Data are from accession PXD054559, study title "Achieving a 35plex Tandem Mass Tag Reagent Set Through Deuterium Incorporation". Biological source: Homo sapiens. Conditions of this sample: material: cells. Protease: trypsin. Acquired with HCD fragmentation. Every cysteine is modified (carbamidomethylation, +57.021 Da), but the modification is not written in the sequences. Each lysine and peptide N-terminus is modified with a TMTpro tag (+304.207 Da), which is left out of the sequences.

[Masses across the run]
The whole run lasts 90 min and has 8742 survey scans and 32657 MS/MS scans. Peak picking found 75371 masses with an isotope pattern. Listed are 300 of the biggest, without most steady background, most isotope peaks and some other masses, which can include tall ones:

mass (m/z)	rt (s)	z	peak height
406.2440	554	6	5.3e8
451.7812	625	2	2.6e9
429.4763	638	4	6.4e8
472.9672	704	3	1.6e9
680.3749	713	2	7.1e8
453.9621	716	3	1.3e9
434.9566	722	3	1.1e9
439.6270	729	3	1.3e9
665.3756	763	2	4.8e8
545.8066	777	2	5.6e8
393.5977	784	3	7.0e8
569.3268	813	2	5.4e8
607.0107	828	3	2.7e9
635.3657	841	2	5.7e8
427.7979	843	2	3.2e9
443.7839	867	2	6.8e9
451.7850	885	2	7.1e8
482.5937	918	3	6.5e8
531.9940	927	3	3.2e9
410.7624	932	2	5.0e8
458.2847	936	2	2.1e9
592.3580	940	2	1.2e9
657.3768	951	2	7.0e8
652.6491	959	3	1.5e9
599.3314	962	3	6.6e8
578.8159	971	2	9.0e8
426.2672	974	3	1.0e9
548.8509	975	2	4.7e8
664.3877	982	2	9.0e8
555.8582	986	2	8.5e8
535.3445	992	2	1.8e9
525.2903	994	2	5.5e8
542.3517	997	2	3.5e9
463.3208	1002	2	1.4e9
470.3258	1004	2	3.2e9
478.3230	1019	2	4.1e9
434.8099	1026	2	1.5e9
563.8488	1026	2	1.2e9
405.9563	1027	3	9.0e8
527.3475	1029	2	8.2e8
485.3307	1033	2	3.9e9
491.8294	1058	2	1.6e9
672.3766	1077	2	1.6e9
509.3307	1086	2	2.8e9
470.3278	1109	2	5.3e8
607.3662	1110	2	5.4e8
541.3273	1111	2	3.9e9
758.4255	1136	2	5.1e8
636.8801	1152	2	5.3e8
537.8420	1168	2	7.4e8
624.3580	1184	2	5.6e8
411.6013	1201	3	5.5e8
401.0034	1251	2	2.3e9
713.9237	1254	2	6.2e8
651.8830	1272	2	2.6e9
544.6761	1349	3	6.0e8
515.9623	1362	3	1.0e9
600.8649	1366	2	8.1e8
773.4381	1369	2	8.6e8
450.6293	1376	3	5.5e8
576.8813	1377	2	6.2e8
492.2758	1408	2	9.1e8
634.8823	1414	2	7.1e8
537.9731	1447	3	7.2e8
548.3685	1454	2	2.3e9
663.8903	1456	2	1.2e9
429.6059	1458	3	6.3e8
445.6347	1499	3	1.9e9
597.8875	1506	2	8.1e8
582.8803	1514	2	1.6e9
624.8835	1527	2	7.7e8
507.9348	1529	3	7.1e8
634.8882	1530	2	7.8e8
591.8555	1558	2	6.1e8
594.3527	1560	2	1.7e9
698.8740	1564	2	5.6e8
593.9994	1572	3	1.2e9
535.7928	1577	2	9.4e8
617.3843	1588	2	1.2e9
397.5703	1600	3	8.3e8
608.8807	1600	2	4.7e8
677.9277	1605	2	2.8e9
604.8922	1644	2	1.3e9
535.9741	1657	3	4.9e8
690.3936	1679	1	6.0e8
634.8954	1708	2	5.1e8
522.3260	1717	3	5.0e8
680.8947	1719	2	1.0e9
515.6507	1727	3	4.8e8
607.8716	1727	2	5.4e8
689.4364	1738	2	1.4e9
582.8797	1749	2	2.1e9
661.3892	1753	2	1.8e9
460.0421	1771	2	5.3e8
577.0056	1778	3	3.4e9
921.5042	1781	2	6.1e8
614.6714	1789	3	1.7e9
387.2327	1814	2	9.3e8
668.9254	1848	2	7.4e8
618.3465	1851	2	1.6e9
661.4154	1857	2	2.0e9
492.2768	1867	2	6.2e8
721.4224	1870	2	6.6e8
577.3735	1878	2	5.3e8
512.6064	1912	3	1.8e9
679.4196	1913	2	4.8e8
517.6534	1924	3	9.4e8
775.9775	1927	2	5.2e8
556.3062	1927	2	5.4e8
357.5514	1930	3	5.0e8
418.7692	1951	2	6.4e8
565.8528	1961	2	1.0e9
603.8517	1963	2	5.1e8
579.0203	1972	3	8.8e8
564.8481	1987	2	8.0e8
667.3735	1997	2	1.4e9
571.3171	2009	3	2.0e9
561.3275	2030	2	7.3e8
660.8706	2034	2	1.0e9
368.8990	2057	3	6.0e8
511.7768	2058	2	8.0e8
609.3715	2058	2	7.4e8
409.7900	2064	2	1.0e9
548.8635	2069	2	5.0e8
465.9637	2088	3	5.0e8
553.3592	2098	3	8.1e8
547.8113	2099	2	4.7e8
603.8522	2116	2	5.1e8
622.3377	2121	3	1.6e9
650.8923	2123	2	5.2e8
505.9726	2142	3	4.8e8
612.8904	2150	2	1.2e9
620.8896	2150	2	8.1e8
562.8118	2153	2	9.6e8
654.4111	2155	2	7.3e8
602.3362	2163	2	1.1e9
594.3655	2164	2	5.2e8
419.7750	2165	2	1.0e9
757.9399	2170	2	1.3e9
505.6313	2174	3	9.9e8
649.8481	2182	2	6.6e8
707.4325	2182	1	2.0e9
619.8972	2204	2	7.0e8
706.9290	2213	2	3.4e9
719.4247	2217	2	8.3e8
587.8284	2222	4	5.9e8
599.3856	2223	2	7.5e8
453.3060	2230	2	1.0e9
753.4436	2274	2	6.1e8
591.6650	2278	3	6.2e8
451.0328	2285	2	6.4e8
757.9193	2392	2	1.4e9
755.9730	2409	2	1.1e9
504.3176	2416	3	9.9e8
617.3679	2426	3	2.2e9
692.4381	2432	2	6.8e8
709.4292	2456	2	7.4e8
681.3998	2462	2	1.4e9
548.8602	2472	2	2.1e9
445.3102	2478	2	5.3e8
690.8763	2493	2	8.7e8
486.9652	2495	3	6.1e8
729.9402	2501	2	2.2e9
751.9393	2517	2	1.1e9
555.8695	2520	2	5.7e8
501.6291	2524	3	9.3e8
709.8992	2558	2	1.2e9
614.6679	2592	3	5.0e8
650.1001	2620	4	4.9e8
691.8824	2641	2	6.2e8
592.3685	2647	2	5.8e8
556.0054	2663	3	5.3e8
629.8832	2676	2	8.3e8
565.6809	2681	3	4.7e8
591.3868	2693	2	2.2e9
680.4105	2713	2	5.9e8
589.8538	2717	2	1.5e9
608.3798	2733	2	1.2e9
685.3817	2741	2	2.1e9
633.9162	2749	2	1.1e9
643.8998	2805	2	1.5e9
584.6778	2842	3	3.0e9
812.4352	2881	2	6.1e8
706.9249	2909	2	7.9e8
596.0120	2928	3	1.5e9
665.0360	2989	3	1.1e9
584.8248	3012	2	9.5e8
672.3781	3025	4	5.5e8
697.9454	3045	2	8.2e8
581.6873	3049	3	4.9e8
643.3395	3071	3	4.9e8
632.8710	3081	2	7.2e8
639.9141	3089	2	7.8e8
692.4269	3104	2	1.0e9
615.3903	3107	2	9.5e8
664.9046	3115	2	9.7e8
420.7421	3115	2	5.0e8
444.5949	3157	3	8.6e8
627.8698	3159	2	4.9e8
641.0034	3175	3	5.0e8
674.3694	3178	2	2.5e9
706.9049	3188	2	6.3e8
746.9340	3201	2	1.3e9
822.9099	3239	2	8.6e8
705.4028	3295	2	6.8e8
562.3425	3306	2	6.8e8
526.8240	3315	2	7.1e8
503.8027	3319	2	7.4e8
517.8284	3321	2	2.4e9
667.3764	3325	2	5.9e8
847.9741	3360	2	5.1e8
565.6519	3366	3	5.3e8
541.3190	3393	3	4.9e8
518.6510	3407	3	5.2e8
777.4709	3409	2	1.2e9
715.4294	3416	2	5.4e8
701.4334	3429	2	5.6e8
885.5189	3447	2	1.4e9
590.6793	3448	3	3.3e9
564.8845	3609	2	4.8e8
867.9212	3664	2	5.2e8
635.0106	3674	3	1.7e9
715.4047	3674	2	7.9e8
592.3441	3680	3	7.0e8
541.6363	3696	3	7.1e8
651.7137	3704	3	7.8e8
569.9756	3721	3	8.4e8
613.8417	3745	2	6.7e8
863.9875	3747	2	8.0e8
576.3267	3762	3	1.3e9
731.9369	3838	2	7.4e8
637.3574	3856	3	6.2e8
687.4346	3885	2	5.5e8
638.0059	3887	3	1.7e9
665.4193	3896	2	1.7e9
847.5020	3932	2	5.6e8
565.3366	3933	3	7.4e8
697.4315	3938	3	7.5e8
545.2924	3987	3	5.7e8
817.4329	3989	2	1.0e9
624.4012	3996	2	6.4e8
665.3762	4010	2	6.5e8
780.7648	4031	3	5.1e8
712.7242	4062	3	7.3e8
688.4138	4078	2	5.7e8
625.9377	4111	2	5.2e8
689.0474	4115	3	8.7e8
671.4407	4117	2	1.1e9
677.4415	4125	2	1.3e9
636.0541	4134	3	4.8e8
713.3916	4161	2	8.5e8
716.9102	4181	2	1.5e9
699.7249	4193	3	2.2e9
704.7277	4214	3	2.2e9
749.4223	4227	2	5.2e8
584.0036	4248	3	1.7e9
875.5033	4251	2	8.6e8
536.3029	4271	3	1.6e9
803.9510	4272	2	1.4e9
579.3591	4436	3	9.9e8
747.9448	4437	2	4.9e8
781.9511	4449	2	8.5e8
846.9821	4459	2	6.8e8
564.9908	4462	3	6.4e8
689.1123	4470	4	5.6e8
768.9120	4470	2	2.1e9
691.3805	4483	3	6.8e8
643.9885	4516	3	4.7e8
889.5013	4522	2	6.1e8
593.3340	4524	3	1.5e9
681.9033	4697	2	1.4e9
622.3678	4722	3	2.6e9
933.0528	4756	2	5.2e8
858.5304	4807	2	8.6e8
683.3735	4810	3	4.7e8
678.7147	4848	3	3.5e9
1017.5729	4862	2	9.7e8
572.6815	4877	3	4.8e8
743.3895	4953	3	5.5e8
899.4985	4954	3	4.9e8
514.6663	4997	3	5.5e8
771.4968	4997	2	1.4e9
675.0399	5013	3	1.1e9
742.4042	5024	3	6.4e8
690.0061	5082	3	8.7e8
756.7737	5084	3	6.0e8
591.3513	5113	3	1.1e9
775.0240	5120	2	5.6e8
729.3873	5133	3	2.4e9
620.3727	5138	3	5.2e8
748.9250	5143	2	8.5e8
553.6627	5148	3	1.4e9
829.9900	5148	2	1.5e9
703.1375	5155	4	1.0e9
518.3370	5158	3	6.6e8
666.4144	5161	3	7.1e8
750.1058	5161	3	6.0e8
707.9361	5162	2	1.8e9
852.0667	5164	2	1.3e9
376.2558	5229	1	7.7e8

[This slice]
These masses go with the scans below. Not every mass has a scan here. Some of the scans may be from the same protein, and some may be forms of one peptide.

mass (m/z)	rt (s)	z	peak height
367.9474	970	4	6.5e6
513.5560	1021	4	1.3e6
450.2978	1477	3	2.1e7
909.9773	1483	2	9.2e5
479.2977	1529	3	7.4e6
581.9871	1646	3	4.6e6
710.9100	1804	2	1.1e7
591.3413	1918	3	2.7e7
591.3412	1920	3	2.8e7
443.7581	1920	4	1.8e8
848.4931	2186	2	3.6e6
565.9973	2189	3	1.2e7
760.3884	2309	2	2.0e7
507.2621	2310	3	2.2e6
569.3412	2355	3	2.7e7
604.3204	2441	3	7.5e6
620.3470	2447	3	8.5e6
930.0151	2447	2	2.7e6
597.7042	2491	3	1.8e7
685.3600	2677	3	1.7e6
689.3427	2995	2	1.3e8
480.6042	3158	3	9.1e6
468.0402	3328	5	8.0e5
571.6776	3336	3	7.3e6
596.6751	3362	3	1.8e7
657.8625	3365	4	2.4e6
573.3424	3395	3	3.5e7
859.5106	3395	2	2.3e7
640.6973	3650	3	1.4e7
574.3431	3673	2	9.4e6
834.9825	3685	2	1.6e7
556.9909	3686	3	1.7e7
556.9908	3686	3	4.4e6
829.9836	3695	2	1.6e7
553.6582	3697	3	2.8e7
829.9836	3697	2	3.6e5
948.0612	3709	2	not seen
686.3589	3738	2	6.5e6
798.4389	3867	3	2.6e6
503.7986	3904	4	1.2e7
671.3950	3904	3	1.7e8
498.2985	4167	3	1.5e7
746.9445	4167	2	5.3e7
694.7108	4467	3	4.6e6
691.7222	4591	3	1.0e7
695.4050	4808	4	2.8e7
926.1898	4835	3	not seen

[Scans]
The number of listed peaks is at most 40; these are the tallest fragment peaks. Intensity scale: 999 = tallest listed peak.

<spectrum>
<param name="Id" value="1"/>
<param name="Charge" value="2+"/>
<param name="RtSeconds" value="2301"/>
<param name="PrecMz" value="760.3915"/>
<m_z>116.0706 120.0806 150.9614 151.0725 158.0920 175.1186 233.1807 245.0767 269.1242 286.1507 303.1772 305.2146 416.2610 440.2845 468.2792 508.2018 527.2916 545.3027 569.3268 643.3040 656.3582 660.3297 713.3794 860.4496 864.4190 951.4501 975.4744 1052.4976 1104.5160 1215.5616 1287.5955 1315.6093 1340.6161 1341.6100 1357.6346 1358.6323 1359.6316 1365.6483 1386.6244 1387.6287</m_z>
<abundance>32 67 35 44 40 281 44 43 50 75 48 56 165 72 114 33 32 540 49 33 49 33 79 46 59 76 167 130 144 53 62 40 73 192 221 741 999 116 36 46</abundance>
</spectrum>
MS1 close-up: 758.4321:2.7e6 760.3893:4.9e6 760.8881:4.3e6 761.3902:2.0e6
Candidates, best first: {"YTSGFDELQR": 0.99}
From: Kunitz-type protease inhibitor 1 (SPINT1, O43278)
Assigned peaks: 120.08 (F immonium), 158.09 (y1-NH3), 175.12 (y1), 245.08 (internal DE), 286.15 (y2-NH3), 303.18 (y2), 305.21 (tag ion), 416.26 (y3), 440.28 (a1), 468.28 (b1), 527.29 (y4-H2O), 545.30 (y4), 569.33 (b2), 643.30 (y5-NH3), 656.36 (b3), 660.33 (y5), 713.38 (b4), 860.45 (b5), 864.42 (y7), 951.45 (y8), 975.47 (b6), 1052.50 (y9), 1104.52 (b7)

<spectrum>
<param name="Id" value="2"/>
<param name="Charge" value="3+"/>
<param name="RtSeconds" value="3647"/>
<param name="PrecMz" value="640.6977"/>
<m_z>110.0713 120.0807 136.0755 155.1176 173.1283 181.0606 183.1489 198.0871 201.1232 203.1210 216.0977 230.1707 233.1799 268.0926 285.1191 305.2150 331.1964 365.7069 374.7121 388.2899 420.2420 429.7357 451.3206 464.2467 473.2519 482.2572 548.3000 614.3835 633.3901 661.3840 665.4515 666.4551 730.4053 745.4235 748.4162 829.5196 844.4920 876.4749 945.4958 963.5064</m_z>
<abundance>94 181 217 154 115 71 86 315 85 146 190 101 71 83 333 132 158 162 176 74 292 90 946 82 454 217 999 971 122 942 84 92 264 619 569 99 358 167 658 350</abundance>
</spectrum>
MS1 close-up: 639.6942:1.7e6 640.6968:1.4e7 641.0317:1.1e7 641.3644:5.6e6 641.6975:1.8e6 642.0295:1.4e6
Candidates, best first: {"DQLSQSIVMYK": 0.99}
From: Structural maintenance of chromosomes flexible hinge domain-containing protein 1 (SMCHD1, A6NHR9)
Assigned peaks: 136.08 (Y immonium), 173.13 (internal LS-CO), 198.09 (internal SQ-H2O), 201.12 (internal LS), 216.10 (internal SQ), 305.22 (tag ion), 420.24 (b1), 451.32 (y1), 548.30 (b2), 614.38 (y2), 633.39 (a3), 661.38 (b3), 730.41 (b4-H2O), 745.42 (y3), 748.42 (b4), 844.49 (y4), 876.47 (b5), 945.50 (b6-H2O), 963.51 (b6)

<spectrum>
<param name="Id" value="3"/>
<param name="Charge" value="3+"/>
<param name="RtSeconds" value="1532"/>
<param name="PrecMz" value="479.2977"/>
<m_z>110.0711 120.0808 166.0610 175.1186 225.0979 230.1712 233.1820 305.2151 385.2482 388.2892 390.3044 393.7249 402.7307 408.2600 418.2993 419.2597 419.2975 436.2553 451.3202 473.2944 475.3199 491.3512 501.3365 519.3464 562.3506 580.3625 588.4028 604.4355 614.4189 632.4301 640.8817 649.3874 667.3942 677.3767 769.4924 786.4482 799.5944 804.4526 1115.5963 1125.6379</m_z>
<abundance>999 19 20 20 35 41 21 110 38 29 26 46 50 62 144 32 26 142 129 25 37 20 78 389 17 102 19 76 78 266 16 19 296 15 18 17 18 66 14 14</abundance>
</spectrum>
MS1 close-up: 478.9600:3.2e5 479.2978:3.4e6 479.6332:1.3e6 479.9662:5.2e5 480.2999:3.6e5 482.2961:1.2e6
Candidates, best first: {"LTIHSEK": 0.99}
From: Protein aurora borealis (BORA, Q6PGQ7)
Assigned peaks: 110.07 (H immonium), 225.10 (internal HS), 305.22 (tag ion), 385.25 (b4²⁺), 390.30 (a1), 393.72 (y4-H2O²⁺), 402.73 (y4²⁺), 418.30 (b1), 451.32 (y1), 473.29 (prec-H2O³⁺), 491.35 (a2), 501.34 (b2-H2O), 519.35 (b2), 562.35 (y2-H2O), 580.36 (y2), 604.44 (a3), 614.42 (b3-H2O), 632.43 (b3), 649.39 (y3-H2O), 667.39 (y3), 769.49 (b4), 786.45 (y4-H2O), 804.45 (y4)

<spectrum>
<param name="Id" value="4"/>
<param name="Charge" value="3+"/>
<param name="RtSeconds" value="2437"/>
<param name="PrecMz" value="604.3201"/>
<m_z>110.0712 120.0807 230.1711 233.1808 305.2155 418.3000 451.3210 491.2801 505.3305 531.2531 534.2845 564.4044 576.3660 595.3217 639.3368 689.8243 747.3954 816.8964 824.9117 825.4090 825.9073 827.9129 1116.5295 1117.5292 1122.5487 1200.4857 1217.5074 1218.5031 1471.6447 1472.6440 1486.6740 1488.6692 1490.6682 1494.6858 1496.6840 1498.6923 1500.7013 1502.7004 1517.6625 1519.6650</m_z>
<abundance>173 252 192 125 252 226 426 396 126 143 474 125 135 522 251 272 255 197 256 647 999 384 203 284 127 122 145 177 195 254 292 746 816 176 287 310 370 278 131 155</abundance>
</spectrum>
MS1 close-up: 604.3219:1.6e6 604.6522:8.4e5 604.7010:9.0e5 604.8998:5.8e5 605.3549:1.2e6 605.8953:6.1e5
Candidates, best first: not identified

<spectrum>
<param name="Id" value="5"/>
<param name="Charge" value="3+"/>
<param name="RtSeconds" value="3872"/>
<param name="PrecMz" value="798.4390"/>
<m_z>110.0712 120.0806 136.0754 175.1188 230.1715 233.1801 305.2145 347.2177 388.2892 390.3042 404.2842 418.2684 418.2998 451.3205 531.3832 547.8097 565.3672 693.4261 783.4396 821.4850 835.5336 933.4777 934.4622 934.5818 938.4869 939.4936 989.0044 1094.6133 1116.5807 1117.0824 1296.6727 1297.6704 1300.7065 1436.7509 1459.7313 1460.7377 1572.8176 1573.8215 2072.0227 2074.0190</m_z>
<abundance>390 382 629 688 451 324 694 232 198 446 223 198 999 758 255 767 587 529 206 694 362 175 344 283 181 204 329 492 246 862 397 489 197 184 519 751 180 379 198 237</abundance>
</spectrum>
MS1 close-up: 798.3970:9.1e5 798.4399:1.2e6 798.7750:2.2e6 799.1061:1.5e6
Candidates, best first: {"LFQQIYSDGSDEVKR": 0.99}
From: Protein SGT1 homolog (SUGT1, Q9Y2Z0)
Assigned peaks: 120.08 (F immonium), 136.08 (Y immonium), 175.12 (y1), 305.21 (tag ion), 390.30 (a1), 418.27 (y4²⁺), 418.30 (b1), 547.81 (y7²⁺), 565.37 (b2), 693.43 (b3), 821.49 (b4), 835.53 (y4), 1094.61 (y7), 1296.67 (y9), 1297.67 (y9 isotope), 1459.73 (y10), 1460.74 (y10 isotope), 1572.82 (y11)

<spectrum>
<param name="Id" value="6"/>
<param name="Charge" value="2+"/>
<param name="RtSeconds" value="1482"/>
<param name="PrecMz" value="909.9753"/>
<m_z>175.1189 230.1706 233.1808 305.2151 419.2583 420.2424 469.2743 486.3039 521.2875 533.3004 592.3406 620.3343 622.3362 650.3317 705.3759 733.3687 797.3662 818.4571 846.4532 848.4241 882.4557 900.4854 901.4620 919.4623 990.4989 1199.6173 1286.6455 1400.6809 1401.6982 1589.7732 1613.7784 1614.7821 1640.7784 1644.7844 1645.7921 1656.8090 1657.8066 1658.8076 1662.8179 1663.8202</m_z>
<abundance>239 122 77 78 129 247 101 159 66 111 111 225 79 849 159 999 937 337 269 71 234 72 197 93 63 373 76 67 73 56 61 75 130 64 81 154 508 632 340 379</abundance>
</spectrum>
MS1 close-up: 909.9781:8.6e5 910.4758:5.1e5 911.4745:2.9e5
Candidates, best first: {"NNSPMAANQTPTLR": 0.99}
From: Transformation/transcription domain-associated protein (TRRAP, Q9Y4A5)
Assigned peaks: 175.12 (y1), 305.22 (tag ion), 419.26 (b1), 469.27 (y4-NH3), 486.30 (y4), 533.30 (b2), 592.34 (a3), 620.33 (b3), 848.42 (b5), 900.49 (y8), 901.46 (prec-NH3²⁺), 919.46 (b6), 990.50 (b7), 1199.62 (y11), 1286.65 (y12), 1400.68 (y13)

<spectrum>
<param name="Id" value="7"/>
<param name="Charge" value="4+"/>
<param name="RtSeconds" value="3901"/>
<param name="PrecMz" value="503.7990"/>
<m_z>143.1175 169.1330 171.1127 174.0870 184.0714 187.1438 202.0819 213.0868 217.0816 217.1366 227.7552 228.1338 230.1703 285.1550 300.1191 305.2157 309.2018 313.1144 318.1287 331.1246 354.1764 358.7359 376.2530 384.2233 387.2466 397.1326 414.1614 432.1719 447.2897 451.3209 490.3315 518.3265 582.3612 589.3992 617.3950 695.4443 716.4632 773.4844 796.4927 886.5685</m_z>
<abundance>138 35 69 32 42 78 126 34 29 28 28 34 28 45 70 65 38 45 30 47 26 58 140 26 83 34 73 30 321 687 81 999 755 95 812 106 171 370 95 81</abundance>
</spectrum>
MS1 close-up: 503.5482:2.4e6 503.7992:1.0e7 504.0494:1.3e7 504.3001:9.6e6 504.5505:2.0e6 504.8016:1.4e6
Candidates, best first: {"AAAVVGINSETIMK": 0.99}
From: Bifunctional methylenetetrahydrofolate dehydrogenase/cyclohydrolase, mitochondrial (MTHFD2, P13995)
Assigned peaks: 143.12 (internal AV-CO), 171.11 (internal AV), 174.09 (internal NS-CO), 184.07 (internal NS-H2O), 202.08 (internal NS), 217.08 (internal SE), 228.13 (internal IN), 285.16 (internal GIN), 300.12 (internal SET-H2O), 305.22 (tag ion), 313.11 (internal NSE-H2O), 318.13 (internal SET), 331.12 (internal NSE), 376.25 (b1), 384.22 (internal VGIN), 432.17 (internal NSET), 447.29 (b2), 451.32 (y1), 490.33 (a3), 518.33 (b3), 582.36 (y2), 589.40 (a4), 617.40 (b4), 695.44 (y3), 716.46 (b5), 773.48 (b6), 796.49 (y4), 886.57 (b7)

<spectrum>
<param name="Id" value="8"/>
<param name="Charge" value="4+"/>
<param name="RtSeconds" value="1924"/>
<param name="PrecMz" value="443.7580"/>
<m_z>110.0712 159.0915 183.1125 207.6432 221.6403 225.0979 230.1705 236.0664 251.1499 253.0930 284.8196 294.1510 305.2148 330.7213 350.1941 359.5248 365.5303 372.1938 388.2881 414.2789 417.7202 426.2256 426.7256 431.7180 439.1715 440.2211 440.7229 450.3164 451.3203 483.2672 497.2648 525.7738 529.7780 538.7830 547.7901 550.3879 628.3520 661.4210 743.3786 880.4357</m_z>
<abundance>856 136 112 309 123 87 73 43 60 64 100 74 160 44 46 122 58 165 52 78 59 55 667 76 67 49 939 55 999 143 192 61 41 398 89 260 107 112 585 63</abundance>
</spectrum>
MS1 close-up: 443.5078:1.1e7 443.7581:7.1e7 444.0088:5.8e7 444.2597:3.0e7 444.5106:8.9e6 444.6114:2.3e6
Candidates, best first: {"HWDHLTQVK": 0.99}
From: Enoyl-CoA hydratase, mitochondrial (ECHS1, P30084)
Assigned peaks: 110.07 (H immonium), 159.09 (W immonium), 221.64 (b1²⁺), 225.10 (internal DH-CO), 251.15 (internal HL), 253.09 (internal DH), 294.15 (b4³⁺), 305.21 (tag ion), 365.53 (b6³⁺), 372.19 (b3²⁺), 414.28 (a1), 431.72 (b4-H2O²⁺), 439.17 (internal WDH), 440.72 (b4²⁺), 451.32 (y1), 497.26 (b5²⁺), 538.78 (b6-H2O²⁺), 547.79 (b6²⁺), 550.39 (y2), 628.35 (b2), 661.42 (y3-NH3), 743.38 (b3), 880.44 (b4)

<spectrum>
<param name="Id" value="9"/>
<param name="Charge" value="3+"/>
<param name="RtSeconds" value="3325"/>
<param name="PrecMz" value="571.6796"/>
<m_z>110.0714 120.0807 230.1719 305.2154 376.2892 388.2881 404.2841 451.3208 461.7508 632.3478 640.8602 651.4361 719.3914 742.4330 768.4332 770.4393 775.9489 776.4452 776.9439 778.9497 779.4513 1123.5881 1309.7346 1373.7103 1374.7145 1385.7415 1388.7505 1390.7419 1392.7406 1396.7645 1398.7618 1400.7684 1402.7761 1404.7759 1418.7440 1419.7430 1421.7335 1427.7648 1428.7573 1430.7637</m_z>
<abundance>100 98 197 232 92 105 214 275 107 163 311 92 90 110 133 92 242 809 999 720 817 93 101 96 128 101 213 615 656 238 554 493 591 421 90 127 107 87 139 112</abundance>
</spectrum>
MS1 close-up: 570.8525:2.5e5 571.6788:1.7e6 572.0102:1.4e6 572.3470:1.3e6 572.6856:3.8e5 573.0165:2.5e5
Candidates, best first: no peptide assigned

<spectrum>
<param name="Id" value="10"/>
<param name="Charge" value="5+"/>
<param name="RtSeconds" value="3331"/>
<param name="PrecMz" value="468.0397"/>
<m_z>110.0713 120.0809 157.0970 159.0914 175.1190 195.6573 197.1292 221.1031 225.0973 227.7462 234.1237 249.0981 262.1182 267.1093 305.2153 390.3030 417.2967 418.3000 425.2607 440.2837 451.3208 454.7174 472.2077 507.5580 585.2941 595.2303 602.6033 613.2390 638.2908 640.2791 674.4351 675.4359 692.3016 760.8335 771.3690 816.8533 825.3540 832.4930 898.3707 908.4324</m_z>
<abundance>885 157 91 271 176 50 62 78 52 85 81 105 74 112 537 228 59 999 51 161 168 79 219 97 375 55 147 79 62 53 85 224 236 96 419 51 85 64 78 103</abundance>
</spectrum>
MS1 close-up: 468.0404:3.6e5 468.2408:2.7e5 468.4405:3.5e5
Candidates, best first: {"LLGVEHSQMEHWLCHR": 0.99}
From: Unconventional myosin-Vb (MYO5B, Q9ULV0)
Assigned peaks: 110.07 (H immonium), 157.10 (internal GV), 159.09 (W immonium), 175.12 (y1), 225.10 (internal HS), 249.10 (internal EH-H2O), 267.11 (internal EH), 305.22 (tag ion), 390.30 (a1), 418.30 (b1), 454.72 (y6²⁺), 472.21 (y3), 507.56 (y11³⁺), 585.29 (y4), 602.60 (y14³⁺), 640.28 (y9-NH3²⁺), 692.30 (y10²⁺), 760.83 (y11²⁺), 771.37 (y5), 825.35 (y12²⁺), 908.43 (y6)

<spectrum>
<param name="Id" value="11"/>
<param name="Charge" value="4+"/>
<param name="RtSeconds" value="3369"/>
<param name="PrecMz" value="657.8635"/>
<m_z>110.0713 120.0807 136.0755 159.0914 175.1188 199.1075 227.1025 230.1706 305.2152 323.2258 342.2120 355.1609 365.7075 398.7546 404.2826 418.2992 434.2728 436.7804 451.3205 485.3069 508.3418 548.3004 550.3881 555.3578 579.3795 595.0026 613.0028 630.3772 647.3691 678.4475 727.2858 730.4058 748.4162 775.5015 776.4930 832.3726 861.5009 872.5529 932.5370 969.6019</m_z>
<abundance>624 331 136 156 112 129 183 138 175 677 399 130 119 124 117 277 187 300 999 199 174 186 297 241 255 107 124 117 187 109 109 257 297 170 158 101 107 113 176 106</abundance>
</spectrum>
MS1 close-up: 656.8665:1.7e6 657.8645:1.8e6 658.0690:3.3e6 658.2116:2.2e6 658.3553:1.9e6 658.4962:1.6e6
Candidates, best first: {"DGAVTLAPAADDAGEPPPVAGK selected as M+1": 0.99}
From: Protein spire homolog 1 (SPIRE1, Q08AE8)
Assigned peaks: 199.11 (internal EP-CO), 227.10 (internal EP), 305.22 (tag ion), 355.16 (internal PAAD), 436.78 (y6²⁺), 451.32 (y1), 485.31 (y7²⁺), 508.34 (y2), 548.30 (b3), 579.38 (y3), 647.37 (b4), 678.45 (y4), 730.41 (b5-H2O), 748.42 (b5), 775.50 (y5), 861.50 (b6), 872.55 (y6), 932.54 (b7), 969.60 (y7)

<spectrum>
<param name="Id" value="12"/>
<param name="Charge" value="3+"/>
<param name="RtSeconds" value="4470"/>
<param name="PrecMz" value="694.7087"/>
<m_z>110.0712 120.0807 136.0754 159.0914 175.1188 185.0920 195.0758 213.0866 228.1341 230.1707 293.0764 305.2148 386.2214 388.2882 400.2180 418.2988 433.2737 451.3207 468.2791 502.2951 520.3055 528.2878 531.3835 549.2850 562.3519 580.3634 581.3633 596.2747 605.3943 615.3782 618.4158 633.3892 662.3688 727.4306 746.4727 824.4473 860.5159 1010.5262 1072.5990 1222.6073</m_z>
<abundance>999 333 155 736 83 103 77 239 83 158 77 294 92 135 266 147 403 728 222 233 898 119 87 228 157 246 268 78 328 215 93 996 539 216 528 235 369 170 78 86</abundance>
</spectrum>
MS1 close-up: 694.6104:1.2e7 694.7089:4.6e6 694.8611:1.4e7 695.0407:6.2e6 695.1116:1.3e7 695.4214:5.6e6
Candidates, best first: {"QSIINPDWN[Ammonia-loss]FEK": 0.75, "something unlisted": 0.25}
From: Vesicle-fusing ATPase (NSF, P46459), if the peptide is right
Assigned peaks: 120.08 (F immonium), 159.09 (W immonium), 185.09 (internal PD-CO), 213.09 (internal PD), 228.13 (internal IN), 305.21 (tag ion), 433.27 (b1), 451.32 (y1), 502.30 (b2-H2O), 520.31 (b2), 562.35 (y2-H2O), 580.36 (y2), 605.39 (a3), 615.38 (b3-H2O), 633.39 (b3), 727.43 (y3), 746.47 (b4), 824.45 (y4), 860.52 (b5), 1010.53 (y5), 1072.60 (b7), 1222.61 (y7)

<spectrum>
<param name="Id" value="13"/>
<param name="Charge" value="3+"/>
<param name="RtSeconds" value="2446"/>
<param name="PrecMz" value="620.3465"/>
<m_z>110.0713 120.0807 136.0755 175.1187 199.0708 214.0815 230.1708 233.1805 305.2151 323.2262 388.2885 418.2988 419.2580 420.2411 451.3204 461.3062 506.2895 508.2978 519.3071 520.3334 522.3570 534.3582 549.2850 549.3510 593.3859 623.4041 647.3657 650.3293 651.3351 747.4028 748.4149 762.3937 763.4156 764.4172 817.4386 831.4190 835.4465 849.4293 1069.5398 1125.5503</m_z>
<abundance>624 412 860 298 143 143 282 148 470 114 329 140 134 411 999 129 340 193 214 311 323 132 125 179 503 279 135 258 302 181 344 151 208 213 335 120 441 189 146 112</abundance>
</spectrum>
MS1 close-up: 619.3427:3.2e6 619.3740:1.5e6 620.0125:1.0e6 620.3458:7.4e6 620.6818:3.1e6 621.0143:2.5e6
Candidates, best first: {"DETLSGSELTAK": 0.99}
From: Transformation/transcription domain-associated protein (TRRAP, Q9Y4A5)
Assigned peaks: 305.22 (tag ion), 420.24 (b1), 451.32 (y1), 522.36 (y2), 549.29 (b2), 623.40 (y3), 647.37 (y10-NH3²⁺), 650.33 (b3), 763.42 (b4)

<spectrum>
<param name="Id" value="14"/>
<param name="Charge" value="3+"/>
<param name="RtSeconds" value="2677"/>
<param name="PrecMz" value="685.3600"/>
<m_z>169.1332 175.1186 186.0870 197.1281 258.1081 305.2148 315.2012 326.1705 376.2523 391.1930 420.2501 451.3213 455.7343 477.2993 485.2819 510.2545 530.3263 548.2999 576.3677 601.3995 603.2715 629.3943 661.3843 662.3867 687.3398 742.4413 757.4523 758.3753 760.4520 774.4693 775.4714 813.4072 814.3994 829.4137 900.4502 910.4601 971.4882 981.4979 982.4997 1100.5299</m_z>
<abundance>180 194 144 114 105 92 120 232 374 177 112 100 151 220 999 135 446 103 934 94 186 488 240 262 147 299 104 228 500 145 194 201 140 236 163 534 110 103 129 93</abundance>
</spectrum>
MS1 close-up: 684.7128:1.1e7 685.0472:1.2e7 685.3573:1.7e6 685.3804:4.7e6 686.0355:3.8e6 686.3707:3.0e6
Candidates, best first: {"APGVQGQMAPPLPDSER": 0.99}
From: Solute carrier family 38 member 10 (SLC38A10, Q9HBR0)
Assigned peaks: 175.12 (y1), 305.21 (tag ion), 326.17 (internal LPD), 376.25 (b1), 391.19 (y3), 455.73 (y8²⁺), 510.25 (internal PLPDS), 530.33 (b3), 601.40 (a4), 603.27 (y5), 629.39 (b4), 757.45 (b5), 813.41 (y7), 910.46 (y8), 981.50 (y9)

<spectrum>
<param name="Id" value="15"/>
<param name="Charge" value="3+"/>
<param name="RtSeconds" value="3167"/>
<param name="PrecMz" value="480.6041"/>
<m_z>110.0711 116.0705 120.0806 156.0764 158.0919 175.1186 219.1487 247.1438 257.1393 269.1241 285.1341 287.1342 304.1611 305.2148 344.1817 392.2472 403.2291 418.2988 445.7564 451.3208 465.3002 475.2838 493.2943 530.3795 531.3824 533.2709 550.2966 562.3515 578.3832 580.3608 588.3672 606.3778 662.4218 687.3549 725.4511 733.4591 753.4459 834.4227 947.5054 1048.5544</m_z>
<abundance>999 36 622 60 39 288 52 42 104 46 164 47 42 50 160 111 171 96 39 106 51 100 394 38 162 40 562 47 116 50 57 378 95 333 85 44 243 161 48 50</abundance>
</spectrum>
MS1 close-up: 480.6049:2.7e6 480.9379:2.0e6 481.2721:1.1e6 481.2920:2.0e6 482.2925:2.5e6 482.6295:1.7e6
Candidates, best first: {"STLFHFVER": 0.99}
From: Junctional cadherin 5-associated protein (JCAD, Q9P266)
Assigned peaks: 110.07 (H immonium), 120.08 (F immonium), 158.09 (y1-NH3), 175.12 (y1), 219.15 (internal FV-CO), 247.14 (internal FV), 257.14 (internal FH-CO), 285.13 (internal FH), 287.13 (y2-NH3), 304.16 (y2), 305.21 (tag ion), 344.18 (y5²⁺), 392.25 (b1), 403.23 (y3), 445.76 (b5²⁺), 465.30 (a2), 475.28 (b2-H2O), 493.29 (b2), 533.27 (y4-NH3), 550.30 (y4), 578.38 (a3), 588.37 (b3-H2O), 606.38 (b3), 687.35 (y5), 725.45 (a4), 753.45 (b4), 834.42 (y6), 947.51 (y7), 1048.55 (y8)

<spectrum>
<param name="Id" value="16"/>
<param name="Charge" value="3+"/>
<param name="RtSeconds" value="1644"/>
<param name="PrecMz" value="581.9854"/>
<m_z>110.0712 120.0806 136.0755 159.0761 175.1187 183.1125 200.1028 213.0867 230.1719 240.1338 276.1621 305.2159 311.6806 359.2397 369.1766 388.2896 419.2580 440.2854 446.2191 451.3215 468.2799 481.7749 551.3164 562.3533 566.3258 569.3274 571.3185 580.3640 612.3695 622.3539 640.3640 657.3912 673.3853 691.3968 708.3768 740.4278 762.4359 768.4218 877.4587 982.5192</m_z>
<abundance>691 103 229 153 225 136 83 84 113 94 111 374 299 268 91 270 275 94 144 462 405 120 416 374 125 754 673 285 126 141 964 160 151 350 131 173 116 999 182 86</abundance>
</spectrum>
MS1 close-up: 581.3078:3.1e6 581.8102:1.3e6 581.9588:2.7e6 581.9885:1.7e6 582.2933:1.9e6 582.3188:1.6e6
Candidates, best first: {"YTAQVDAE[Dehydrated]EK": 0.65, "YTAQVDAEE[Dehydrated]K": 0.25}
From: ATP synthase peripheral stalk subunit d, mitochondrial (ATP5PD, O75947)
Assigned peaks for the first candidate: 136.08 (Y immonium), 200.10 (internal AQ), 305.22 (tag ion), 440.29 (a1), 451.32 (y1), 468.28 (b1), 551.32 (b2-H2O), 562.35 (y2-H2O), 569.33 (b2), 580.36 (y2), 612.37 (a3), 622.35 (b3-H2O), 640.36 (b3), 673.39 (y3-H2O), 691.40 (y3), 740.43 (a4), 762.44 (y4), 768.42 (b4), 877.46 (y5), 982.52 (b6)

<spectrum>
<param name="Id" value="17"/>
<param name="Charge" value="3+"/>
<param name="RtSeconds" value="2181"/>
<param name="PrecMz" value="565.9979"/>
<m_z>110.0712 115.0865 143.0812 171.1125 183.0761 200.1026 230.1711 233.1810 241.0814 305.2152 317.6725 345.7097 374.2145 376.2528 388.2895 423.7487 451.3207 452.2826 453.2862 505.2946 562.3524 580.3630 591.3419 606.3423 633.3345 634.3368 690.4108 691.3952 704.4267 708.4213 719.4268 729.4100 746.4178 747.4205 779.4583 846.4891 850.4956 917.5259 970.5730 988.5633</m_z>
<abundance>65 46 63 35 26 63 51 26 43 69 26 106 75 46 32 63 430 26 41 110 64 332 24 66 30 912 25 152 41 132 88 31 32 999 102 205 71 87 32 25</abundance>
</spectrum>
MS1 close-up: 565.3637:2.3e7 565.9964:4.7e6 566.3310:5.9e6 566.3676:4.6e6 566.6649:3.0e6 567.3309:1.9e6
Candidates, best first: {"AEEIVAAQEK": 0.99}
From: Transformation/transcription domain-associated protein (TRRAP, Q9Y4A5)
Assigned peaks: 115.09 (internal AA-CO), 143.08 (internal AA), 171.11 (internal VA), 200.10 (internal AQ), 305.22 (tag ion), 345.71 (y3-H2O²⁺), 376.25 (b1), 451.32 (y1), 505.29 (b2), 562.35 (y2-H2O), 580.36 (y2), 606.34 (a3), 634.34 (b3), 690.41 (y3-H2O), 691.40 (y3-NH3), 708.42 (y3), 719.43 (a4), 729.41 (b4-H2O), 747.42 (b4), 779.46 (y4), 846.49 (b5), 850.50 (y5), 917.53 (b6), 988.56 (b7)

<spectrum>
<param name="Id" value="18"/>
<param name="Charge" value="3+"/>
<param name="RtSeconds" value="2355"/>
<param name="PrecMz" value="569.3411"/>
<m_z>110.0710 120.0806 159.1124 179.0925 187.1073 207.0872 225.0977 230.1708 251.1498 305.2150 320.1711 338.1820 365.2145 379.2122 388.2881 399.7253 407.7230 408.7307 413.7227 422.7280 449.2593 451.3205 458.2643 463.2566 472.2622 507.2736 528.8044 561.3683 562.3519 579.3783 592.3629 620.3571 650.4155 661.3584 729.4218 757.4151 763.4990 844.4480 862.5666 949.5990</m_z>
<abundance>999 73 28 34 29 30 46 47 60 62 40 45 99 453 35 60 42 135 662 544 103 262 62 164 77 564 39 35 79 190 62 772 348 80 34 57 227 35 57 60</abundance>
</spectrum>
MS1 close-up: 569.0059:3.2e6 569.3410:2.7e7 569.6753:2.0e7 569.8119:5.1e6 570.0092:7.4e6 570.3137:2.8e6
Candidates, best first: {"SDLHSVLAQK": 0.99}
From: Autophagy-related protein 16-1 (ATG16L1, Q676U5)
Assigned peaks: 110.07 (H immonium), 159.11 (internal SV-CO), 187.11 (internal SV), 207.09 (internal HS-H2O), 225.10 (internal HS), 251.15 (internal LH), 305.22 (tag ion), 320.17 (internal LHS-H2O), 338.18 (internal LHS), 379.21 (b4²⁺), 413.72 (b5-H2O²⁺), 422.73 (b5²⁺), 451.32 (y1), 463.26 (b6-H2O²⁺), 472.26 (b6²⁺), 507.27 (b2), 528.80 (b7²⁺), 561.37 (y2-H2O), 562.35 (y2-NH3), 579.38 (y2), 592.36 (a3), 620.36 (b3), 650.42 (y3), 729.42 (a4), 757.42 (b4), 763.50 (y4), 844.45 (b5), 862.57 (y5), 949.60 (y6)

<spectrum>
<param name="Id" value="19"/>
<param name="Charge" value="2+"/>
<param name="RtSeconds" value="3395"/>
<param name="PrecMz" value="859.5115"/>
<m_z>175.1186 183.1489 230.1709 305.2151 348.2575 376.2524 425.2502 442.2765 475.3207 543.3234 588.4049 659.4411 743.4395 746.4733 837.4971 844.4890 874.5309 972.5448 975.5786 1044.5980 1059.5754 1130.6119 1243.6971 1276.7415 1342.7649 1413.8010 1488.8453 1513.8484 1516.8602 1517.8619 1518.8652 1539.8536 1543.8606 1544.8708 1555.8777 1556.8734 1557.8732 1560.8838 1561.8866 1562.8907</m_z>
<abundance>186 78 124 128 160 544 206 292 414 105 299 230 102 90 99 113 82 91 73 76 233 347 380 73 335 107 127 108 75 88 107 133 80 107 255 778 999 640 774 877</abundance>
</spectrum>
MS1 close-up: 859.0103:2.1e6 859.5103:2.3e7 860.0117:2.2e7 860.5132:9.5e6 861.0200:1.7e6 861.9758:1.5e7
Candidates, best first: {"AVLASQTSLTPLGR": 0.99}
From: Syntaxin-binding protein 4 (STXBP4, Q6ZWJ1)
Assigned peaks: 175.12 (y1), 305.22 (tag ion), 348.26 (a1), 376.25 (b1), 425.25 (y4-NH3), 442.28 (y4), 475.32 (b2), 543.32 (y5), 588.40 (b3), 659.44 (b4), 743.44 (y7), 746.47 (b5), 844.49 (y8), 874.53 (b6), 972.54 (y9), 975.58 (b7), 1044.60 (b8-H2O), 1059.58 (y10), 1130.61 (y11), 1243.70 (y12), 1276.74 (b10), 1342.76 (y13)

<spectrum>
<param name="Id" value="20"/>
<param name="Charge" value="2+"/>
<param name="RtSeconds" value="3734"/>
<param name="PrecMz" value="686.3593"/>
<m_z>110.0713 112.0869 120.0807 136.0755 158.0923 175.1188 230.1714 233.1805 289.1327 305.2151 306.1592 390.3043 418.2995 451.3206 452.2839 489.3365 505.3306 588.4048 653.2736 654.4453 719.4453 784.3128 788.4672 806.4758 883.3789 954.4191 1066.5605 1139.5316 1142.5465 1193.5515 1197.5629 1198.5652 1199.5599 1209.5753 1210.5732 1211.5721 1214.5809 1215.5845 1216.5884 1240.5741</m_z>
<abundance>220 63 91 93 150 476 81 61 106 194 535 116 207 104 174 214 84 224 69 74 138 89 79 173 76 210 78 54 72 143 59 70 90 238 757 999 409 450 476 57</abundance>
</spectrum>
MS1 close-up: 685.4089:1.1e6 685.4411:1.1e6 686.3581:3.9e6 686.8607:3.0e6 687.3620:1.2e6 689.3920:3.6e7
Candidates, best first: {"LAVMSMEMR": 0.99}
From: Transformation/transcription domain-associated protein (TRRAP, Q9Y4A5)
Assigned peaks: 112.09 (R-NH3 immonium), 158.09 (y1-NH3), 175.12 (y1), 289.13 (y2-NH3), 305.22 (tag ion), 306.16 (y2), 390.30 (a1), 418.30 (b1), 489.34 (b2), 588.40 (b3), 653.27 (y5), 719.45 (b4), 784.31 (y6), 788.47 (b5-H2O), 806.48 (b5), 883.38 (y7), 954.42 (y8), 1066.56 (b7)

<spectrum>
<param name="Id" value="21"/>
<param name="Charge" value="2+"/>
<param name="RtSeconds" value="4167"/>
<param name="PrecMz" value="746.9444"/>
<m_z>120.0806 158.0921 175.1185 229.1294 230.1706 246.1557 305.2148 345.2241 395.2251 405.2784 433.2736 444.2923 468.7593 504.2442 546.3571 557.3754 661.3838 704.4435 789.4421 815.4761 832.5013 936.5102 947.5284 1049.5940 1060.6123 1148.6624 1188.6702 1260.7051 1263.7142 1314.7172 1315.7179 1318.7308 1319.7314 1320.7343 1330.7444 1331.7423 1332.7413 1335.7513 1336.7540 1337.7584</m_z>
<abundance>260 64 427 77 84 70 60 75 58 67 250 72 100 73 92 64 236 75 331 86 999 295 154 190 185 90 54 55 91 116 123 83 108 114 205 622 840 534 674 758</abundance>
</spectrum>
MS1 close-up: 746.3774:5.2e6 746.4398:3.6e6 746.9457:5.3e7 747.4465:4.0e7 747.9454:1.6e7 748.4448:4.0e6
Candidates, best first: {"QIDQFLVVAR": 0.99}
From: Metastasis-associated protein MTA3 (MTA3, Q9BTC8) (or a close relative)
Assigned peaks: 120.08 (F immonium), 158.09 (y1-NH3), 175.12 (y1), 229.13 (y2-NH3), 246.16 (y2), 305.21 (tag ion), 345.22 (y3), 405.28 (a1), 433.27 (b1), 444.29 (y4), 504.24 (internal IDQF), 546.36 (b2), 557.38 (y5), 661.38 (b3), 704.44 (y6), 789.44 (b4), 815.48 (y7-NH3), 832.50 (y7), 936.51 (b5), 947.53 (y8), 1049.59 (b6), 1060.61 (y9), 1148.66 (b7)

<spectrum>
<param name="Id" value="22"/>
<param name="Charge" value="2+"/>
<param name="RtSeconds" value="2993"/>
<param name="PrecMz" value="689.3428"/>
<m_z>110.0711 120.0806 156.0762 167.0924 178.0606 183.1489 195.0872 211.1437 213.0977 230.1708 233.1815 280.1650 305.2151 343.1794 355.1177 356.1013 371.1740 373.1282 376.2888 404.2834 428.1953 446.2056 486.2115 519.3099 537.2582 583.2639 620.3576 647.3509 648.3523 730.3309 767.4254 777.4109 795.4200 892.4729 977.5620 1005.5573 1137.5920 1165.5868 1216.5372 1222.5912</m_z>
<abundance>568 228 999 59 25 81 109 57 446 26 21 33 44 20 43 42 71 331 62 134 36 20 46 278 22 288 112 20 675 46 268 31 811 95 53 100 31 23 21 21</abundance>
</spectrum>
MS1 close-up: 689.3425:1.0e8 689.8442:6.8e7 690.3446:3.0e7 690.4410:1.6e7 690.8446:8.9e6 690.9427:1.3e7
Candidates, best first: {"VDEFPLCGH": 0.99}
From: Large ribosomal subunit protein uL16 (RPL10, P27635)
Assigned peaks: 110.07 (H immonium), 120.08 (F immonium), 156.08 (y1), 183.15 (internal PL-CO), 195.09 (y2-H2O), 211.14 (internal PL), 213.10 (y2), 305.22 (tag ion), 355.12 (y3-H2O), 371.17 (internal PLC), 373.13 (y3), 376.29 (a1), 404.28 (b1), 428.20 (internal PLCG), 486.21 (y4), 519.31 (b2), 583.26 (y5), 620.36 (a3), 648.35 (b3), 730.33 (y6), 767.43 (a4), 777.41 (b4-H2O), 795.42 (b4), 892.47 (b5), 977.56 (a6), 1005.56 (b6), 1137.59 (a7), 1165.59 (b7)

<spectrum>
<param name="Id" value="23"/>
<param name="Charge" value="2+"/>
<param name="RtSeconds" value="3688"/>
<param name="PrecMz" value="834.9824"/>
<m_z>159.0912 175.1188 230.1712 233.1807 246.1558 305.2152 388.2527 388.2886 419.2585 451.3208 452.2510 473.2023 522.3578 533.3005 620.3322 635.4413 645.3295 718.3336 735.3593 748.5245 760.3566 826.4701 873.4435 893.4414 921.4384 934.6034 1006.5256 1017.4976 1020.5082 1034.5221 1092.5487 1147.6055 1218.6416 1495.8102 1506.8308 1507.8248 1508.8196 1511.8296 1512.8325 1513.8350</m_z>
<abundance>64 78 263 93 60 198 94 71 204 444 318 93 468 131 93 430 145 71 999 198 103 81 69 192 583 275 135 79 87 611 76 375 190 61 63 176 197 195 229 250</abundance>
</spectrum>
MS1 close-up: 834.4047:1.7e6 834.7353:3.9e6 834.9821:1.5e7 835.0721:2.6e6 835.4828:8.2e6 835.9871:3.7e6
Candidates, best first: {"NNSDWLLAK": 0.99}
From: NAD-capped RNA hydrolase NUDT12 (NUDT12, Q9BQG2)
Assigned peaks: 159.09 (W immonium), 305.22 (tag ion), 419.26 (b1), 451.32 (y1), 522.36 (y2), 533.30 (b2), 620.33 (b3), 635.44 (y3), 718.33 (b4-NH3), 735.36 (b4), 748.52 (y4), 826.47 (prec-NH3²⁺), 893.44 (a5), 921.44 (b5), 934.60 (y5), 1006.53 (a6), 1017.50 (b6-NH3), 1034.52 (b6), 1147.61 (b7), 1218.64 (b8)
Probable second peptide in the scan: M[Oxidation]PPYDEQTQAFIDAAQEAR, charge 3, m/z 834.40; its peaks: 175.12 (y1), 246.16 (y2), 645.33 (y6), 760.36 (y7), 873.44 (y8), 1020.51 (y9)

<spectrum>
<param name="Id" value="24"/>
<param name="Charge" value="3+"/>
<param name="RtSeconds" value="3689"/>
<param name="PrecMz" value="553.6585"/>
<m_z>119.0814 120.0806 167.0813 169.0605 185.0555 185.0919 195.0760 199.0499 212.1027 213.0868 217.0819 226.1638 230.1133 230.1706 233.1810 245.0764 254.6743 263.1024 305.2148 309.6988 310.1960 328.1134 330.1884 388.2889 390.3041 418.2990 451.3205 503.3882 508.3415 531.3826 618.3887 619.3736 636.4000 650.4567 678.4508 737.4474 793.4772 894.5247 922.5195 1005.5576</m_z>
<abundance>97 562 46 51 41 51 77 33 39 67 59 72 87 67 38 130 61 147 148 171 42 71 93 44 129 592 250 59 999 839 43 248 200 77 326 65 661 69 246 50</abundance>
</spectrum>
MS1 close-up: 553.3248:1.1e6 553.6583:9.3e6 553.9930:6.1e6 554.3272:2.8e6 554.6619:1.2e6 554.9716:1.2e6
Candidates, best first: {"LLFDETQGK": 0.99}
From: Structural maintenance of chromosomes flexible hinge domain-containing protein 1 (SMCHD1, A6NHR9)
Assigned peaks: 120.08 (F immonium), 212.10 (internal TQ-H2O), 217.08 (internal DE-CO), 226.16 (y1²⁺), 230.11 (internal TQ), 245.08 (internal DE), 254.67 (y2²⁺), 263.10 (internal FD), 305.21 (tag ion), 390.30 (a1), 418.30 (b1), 451.32 (y1), 503.39 (a2), 508.34 (y2), 531.38 (b2), 618.39 (y3-H2O), 619.37 (y3-NH3), 636.40 (y3), 650.46 (a3), 678.45 (b3), 737.45 (y4), 793.48 (b4), 894.52 (a5), 922.52 (b5), 1005.56 (b6-H2O)

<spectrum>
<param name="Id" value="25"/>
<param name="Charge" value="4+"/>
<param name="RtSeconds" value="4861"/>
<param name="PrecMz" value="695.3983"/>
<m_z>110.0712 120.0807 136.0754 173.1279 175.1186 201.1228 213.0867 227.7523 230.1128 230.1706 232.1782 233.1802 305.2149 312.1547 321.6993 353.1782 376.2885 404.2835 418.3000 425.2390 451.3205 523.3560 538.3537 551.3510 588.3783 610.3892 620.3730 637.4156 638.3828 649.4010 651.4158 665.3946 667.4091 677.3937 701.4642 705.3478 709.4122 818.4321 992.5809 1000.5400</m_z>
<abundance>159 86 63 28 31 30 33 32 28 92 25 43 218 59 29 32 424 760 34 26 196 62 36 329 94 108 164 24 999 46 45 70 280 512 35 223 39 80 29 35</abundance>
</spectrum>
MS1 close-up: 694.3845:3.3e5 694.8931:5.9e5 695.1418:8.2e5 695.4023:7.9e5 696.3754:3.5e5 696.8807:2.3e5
Candidates, best first: {"GNNDILSITQPDVIYQIHK selected as M+2": 0.90}
From: Methionine synthase (MTR, Q99707)
Assigned peaks: 110.07 (H immonium), 136.08 (Y immonium), 305.21 (tag ion), 451.32 (y1), 588.38 (y2), 701.46 (y3), 705.35 (b4), 818.43 (b5), 992.58 (y5), 1000.54 (b7-H2O)

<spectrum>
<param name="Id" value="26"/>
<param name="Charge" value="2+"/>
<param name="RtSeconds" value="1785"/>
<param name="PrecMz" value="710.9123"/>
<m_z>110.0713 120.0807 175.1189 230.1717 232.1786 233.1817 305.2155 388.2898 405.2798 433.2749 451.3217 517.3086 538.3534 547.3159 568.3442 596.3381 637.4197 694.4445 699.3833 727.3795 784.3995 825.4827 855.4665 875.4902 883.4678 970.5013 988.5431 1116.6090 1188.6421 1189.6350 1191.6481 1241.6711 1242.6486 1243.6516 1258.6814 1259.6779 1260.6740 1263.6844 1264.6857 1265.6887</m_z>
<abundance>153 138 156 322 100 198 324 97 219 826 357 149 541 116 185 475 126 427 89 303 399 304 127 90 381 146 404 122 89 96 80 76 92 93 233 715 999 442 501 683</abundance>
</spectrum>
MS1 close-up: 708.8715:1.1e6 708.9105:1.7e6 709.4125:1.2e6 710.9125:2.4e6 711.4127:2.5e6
Candidates, best first: {"QYMGVSK": 0.99}
From: U3 small nucleolar RNA-associated protein 4 homolog (UTP4, Q969X6)
Assigned peaks: 305.22 (tag ion), 405.28 (a1), 433.27 (b1), 451.32 (y1), 538.35 (y2), 568.34 (a2), 596.34 (b2), 637.42 (y3), 694.44 (y4), 699.38 (a3), 727.38 (b3), 784.40 (b4), 825.48 (y5), 883.47 (b5), 970.50 (b6), 988.54 (y6)

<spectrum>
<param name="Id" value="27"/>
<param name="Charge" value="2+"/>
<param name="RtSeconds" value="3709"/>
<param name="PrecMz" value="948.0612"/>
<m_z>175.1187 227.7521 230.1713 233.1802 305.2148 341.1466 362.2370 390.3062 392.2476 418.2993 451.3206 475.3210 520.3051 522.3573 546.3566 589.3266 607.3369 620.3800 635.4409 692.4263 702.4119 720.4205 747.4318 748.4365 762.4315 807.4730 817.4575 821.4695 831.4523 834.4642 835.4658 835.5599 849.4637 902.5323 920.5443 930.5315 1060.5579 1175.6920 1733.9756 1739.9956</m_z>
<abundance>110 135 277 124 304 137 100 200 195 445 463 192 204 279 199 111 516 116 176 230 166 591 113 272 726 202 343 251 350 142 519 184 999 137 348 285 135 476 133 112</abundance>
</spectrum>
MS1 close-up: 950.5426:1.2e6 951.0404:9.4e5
Candidates, best first: {"SQSLPGADSLLAK": 0.99}
From: Transformation/transcription domain-associated protein (TRRAP, Q9Y4A5)
Assigned peaks: 305.21 (tag ion), 341.15 (internal PGAD), 392.25 (b1), 451.32 (y1), 520.31 (b2), 522.36 (y2), 589.33 (b3-H2O), 607.34 (b3), 635.44 (y3), 692.43 (a4), 702.41 (b4-H2O), 720.42 (b4), 835.56 (y5), 1060.56 (b8), 1175.69 (y9)

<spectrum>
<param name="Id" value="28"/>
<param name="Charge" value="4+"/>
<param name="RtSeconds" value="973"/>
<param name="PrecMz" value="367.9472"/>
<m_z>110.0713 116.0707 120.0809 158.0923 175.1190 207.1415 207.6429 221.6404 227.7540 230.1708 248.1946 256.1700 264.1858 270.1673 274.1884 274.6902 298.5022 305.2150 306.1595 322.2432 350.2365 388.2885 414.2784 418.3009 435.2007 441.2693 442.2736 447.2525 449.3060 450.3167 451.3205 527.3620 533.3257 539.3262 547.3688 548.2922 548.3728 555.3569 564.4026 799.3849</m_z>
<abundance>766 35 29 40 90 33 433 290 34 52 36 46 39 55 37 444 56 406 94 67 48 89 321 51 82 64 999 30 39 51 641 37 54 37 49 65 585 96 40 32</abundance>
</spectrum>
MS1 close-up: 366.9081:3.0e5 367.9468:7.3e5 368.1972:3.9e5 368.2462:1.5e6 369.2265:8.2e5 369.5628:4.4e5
Candidates, best first: {"LDHGGHLEMR": 0.99}
From: Solute carrier family 38 member 10 (SLC38A10, Q9HBR0)
Assigned peaks: 110.07 (H immonium), 158.09 (y1-NH3), 175.12 (y1), 305.22 (tag ion), 306.16 (y2), 418.30 (b1), 435.20 (y3), 533.33 (b2), 548.29 (y4), 799.38 (y7)

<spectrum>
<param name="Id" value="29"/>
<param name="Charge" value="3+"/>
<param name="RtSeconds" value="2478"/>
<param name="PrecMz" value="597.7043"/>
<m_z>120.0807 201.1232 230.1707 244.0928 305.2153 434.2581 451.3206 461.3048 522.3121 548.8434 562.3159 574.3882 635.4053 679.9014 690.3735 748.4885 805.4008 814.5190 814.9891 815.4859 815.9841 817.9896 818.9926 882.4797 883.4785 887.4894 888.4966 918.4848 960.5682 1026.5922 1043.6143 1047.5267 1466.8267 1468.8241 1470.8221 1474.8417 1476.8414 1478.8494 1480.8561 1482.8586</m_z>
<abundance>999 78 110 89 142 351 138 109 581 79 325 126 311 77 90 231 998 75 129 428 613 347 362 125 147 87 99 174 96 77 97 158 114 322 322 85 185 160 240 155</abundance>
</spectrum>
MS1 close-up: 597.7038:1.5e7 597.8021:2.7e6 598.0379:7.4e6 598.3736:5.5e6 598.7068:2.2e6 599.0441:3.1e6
Candidates, best first: {"GVITRPDLPSK": 0.99}
From: Structural maintenance of chromosomes flexible hinge domain-containing protein 1 (SMCHD1, A6NHR9)
Assigned peaks: 305.22 (tag ion), 451.32 (y1), 461.30 (b2), 522.31 (b7²⁺), 574.39 (b3), 635.41 (y3), 748.49 (y4), 960.57 (y6), 1026.59 (b7-NH3), 1043.61 (b7)

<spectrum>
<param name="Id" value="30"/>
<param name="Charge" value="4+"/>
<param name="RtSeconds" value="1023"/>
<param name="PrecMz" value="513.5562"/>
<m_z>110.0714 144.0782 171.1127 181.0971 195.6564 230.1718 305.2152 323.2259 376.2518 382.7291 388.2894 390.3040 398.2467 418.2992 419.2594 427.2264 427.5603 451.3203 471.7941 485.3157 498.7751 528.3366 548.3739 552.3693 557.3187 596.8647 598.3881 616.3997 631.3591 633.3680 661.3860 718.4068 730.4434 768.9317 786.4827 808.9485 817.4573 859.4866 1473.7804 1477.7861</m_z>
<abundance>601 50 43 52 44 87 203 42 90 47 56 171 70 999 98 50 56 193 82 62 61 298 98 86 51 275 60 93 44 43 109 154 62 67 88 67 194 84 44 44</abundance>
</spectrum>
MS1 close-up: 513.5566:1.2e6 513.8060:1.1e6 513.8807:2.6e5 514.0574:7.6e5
Candidates, best first: {"IPTNEHLRPHTK": 0.99}
From: Transformation/transcription domain-associated protein (TRRAP, Q9Y4A5)
Assigned peaks: 110.07 (H immonium), 305.22 (tag ion), 390.30 (a1), 398.25 (y7³⁺), 418.30 (b1), 451.32 (y1), 471.79 (y5²⁺), 498.78 (b6²⁺), 528.34 (y6²⁺), 552.37 (y2), 596.86 (y7²⁺), 598.39 (b3-H2O), 616.40 (b3), 633.37 (b8²⁺), 661.39 (y8²⁺), 718.41 (y9²⁺), 730.44 (b4), 768.93 (y10²⁺), 786.48 (y4), 808.95 (y11-NH3²⁺), 817.46 (y11²⁺), 859.49 (b5)

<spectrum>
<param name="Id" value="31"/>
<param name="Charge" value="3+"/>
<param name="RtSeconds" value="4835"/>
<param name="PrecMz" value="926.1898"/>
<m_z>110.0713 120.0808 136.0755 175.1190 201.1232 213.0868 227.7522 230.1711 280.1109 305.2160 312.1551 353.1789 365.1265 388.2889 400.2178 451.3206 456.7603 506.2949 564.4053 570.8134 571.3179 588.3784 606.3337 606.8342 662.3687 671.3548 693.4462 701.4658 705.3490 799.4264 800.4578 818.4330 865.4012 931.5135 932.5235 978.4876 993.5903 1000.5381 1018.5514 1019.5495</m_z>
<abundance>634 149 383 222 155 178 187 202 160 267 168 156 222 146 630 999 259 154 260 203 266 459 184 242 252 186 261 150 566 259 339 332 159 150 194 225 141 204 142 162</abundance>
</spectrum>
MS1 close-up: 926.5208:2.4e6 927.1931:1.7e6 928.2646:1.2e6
Candidates, best first: {"GNNDILSITQPDVIYQIHK": 0.90}
From: Methionine synthase (MTR, Q99707)
Assigned peaks: 110.07 (H immonium), 136.08 (Y immonium), 305.22 (tag ion), 312.16 (internal PDV), 451.32 (y1), 588.38 (y2), 701.47 (y3), 705.35 (b4), 818.43 (b5), 931.51 (b6), 1000.54 (b7-H2O), 1018.55 (b7), 1019.55 (b7 isotope)

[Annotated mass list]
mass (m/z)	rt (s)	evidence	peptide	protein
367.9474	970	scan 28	LDHGGHLEMR	SLC38A10
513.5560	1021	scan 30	IPTNEHLRPHTK	TRRAP
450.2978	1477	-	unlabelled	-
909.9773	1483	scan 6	NNSPMAANQTPTLR	TRRAP
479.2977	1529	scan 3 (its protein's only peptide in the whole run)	LTIHSEK	BORA (rests on one peptide)
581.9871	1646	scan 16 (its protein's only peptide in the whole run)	YTAQVDAE[Dehydrated]EK (site uncertain)	ATP5PD (rests on one peptide)
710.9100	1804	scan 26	QYMGVSK	UTP4
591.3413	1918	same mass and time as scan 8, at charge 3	HWDHLTQVK	ECHS1
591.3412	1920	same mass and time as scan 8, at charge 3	HWDHLTQVK	ECHS1
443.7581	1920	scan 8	HWDHLTQVK	ECHS1
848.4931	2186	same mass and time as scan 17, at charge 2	AEEIVAAQEK	TRRAP
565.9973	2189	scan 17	AEEIVAAQEK	TRRAP
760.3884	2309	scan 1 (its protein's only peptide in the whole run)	YTSGFDELQR	SPINT1 (rests on one peptide)
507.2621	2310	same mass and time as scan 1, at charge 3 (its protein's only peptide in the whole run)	YTSGFDELQR	SPINT1 (rests on one peptide)
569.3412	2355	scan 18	SDLHSVLAQK	ATG16L1
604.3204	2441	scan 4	unlabelled	-
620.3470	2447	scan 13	DETLSGSELTAK	TRRAP
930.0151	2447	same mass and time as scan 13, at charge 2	DETLSGSELTAK	TRRAP
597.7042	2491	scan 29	GVITRPDLPSK	SMCHD1
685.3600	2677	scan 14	APGVQGQMAPPLPDSER	SLC38A10
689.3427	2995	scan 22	VDEFPLCGH	RPL10
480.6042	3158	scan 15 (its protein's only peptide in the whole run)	STLFHFVER	JCAD (rests on one peptide)
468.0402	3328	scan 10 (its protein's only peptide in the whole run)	LLGVEHSQMEHWLCHR	MYO5B (rests on one peptide)
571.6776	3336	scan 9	unlabelled	-
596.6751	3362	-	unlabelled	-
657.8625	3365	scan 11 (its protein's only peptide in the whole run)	DGAVTLAPAADDAGEPPPVAGK selected as M+1	SPIRE1 (rests on one peptide)
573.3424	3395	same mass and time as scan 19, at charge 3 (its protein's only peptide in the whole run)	AVLASQTSLTPLGR	STXBP4 (rests on one peptide)
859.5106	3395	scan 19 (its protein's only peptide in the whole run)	AVLASQTSLTPLGR	STXBP4 (rests on one peptide)
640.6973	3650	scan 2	DQLSQSIVMYK	SMCHD1
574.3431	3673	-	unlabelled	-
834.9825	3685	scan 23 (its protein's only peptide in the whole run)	NNSDWLLAK	NUDT12 (rests on one peptide)
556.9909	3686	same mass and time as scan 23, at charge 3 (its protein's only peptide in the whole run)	NNSDWLLAK	NUDT12 (rests on one peptide)
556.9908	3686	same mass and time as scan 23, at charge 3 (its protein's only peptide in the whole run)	NNSDWLLAK	NUDT12 (rests on one peptide)
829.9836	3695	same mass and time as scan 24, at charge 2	LLFDETQGK	SMCHD1
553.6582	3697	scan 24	LLFDETQGK	SMCHD1
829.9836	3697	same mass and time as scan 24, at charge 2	LLFDETQGK	SMCHD1
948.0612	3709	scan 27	SQSLPGADSLLAK	TRRAP
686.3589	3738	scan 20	LAVMSMEMR	TRRAP
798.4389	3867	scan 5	LFQQIYSDGSDEVKR	SUGT1
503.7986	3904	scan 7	AAAVVGINSETIMK	MTHFD2
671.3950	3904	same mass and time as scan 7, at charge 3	AAAVVGINSETIMK	MTHFD2
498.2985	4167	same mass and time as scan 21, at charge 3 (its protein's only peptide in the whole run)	QIDQFLVVAR	MTA3 (or a close relative) (rests on one peptide)
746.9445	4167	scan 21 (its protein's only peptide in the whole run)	QIDQFLVVAR	MTA3 (or a close relative) (rests on one peptide)
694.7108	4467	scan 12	QSIINPDWN[Ammonia-loss]FEK (uncertain)	NSF, if the peptide is right
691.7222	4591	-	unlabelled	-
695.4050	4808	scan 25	GNNDILSITQPDVIYQIHK selected as M+2	MTR
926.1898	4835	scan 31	GNNDILSITQPDVIYQIHK	MTR

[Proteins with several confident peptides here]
- Scans 2, 24 and 29: 3 peptides of Structural maintenance of chromosomes flexible hinge domain-containing protein 1 (SMCHD1, A6NHR9). These scans cover residues 169-177, 581-591 and 1631-1641 of its 2005 residues.
- Scans 6, 13, 17, 20, 27 and 30: 6 peptides of Transformation/transcription domain-associated protein (TRRAP, Q9Y4A5). These scans cover residues 100-111, 1227-1236, 2075-2087, 2335-2343, 2377-2390 and 2427-2438 of its 3859 residues.
- Scans 14 and 28: 2 peptides of Solute carrier family 38 member 10 (SLC38A10, Q9HBR0). These scans cover residues 531-547 and 977-986 of its 1119 residues.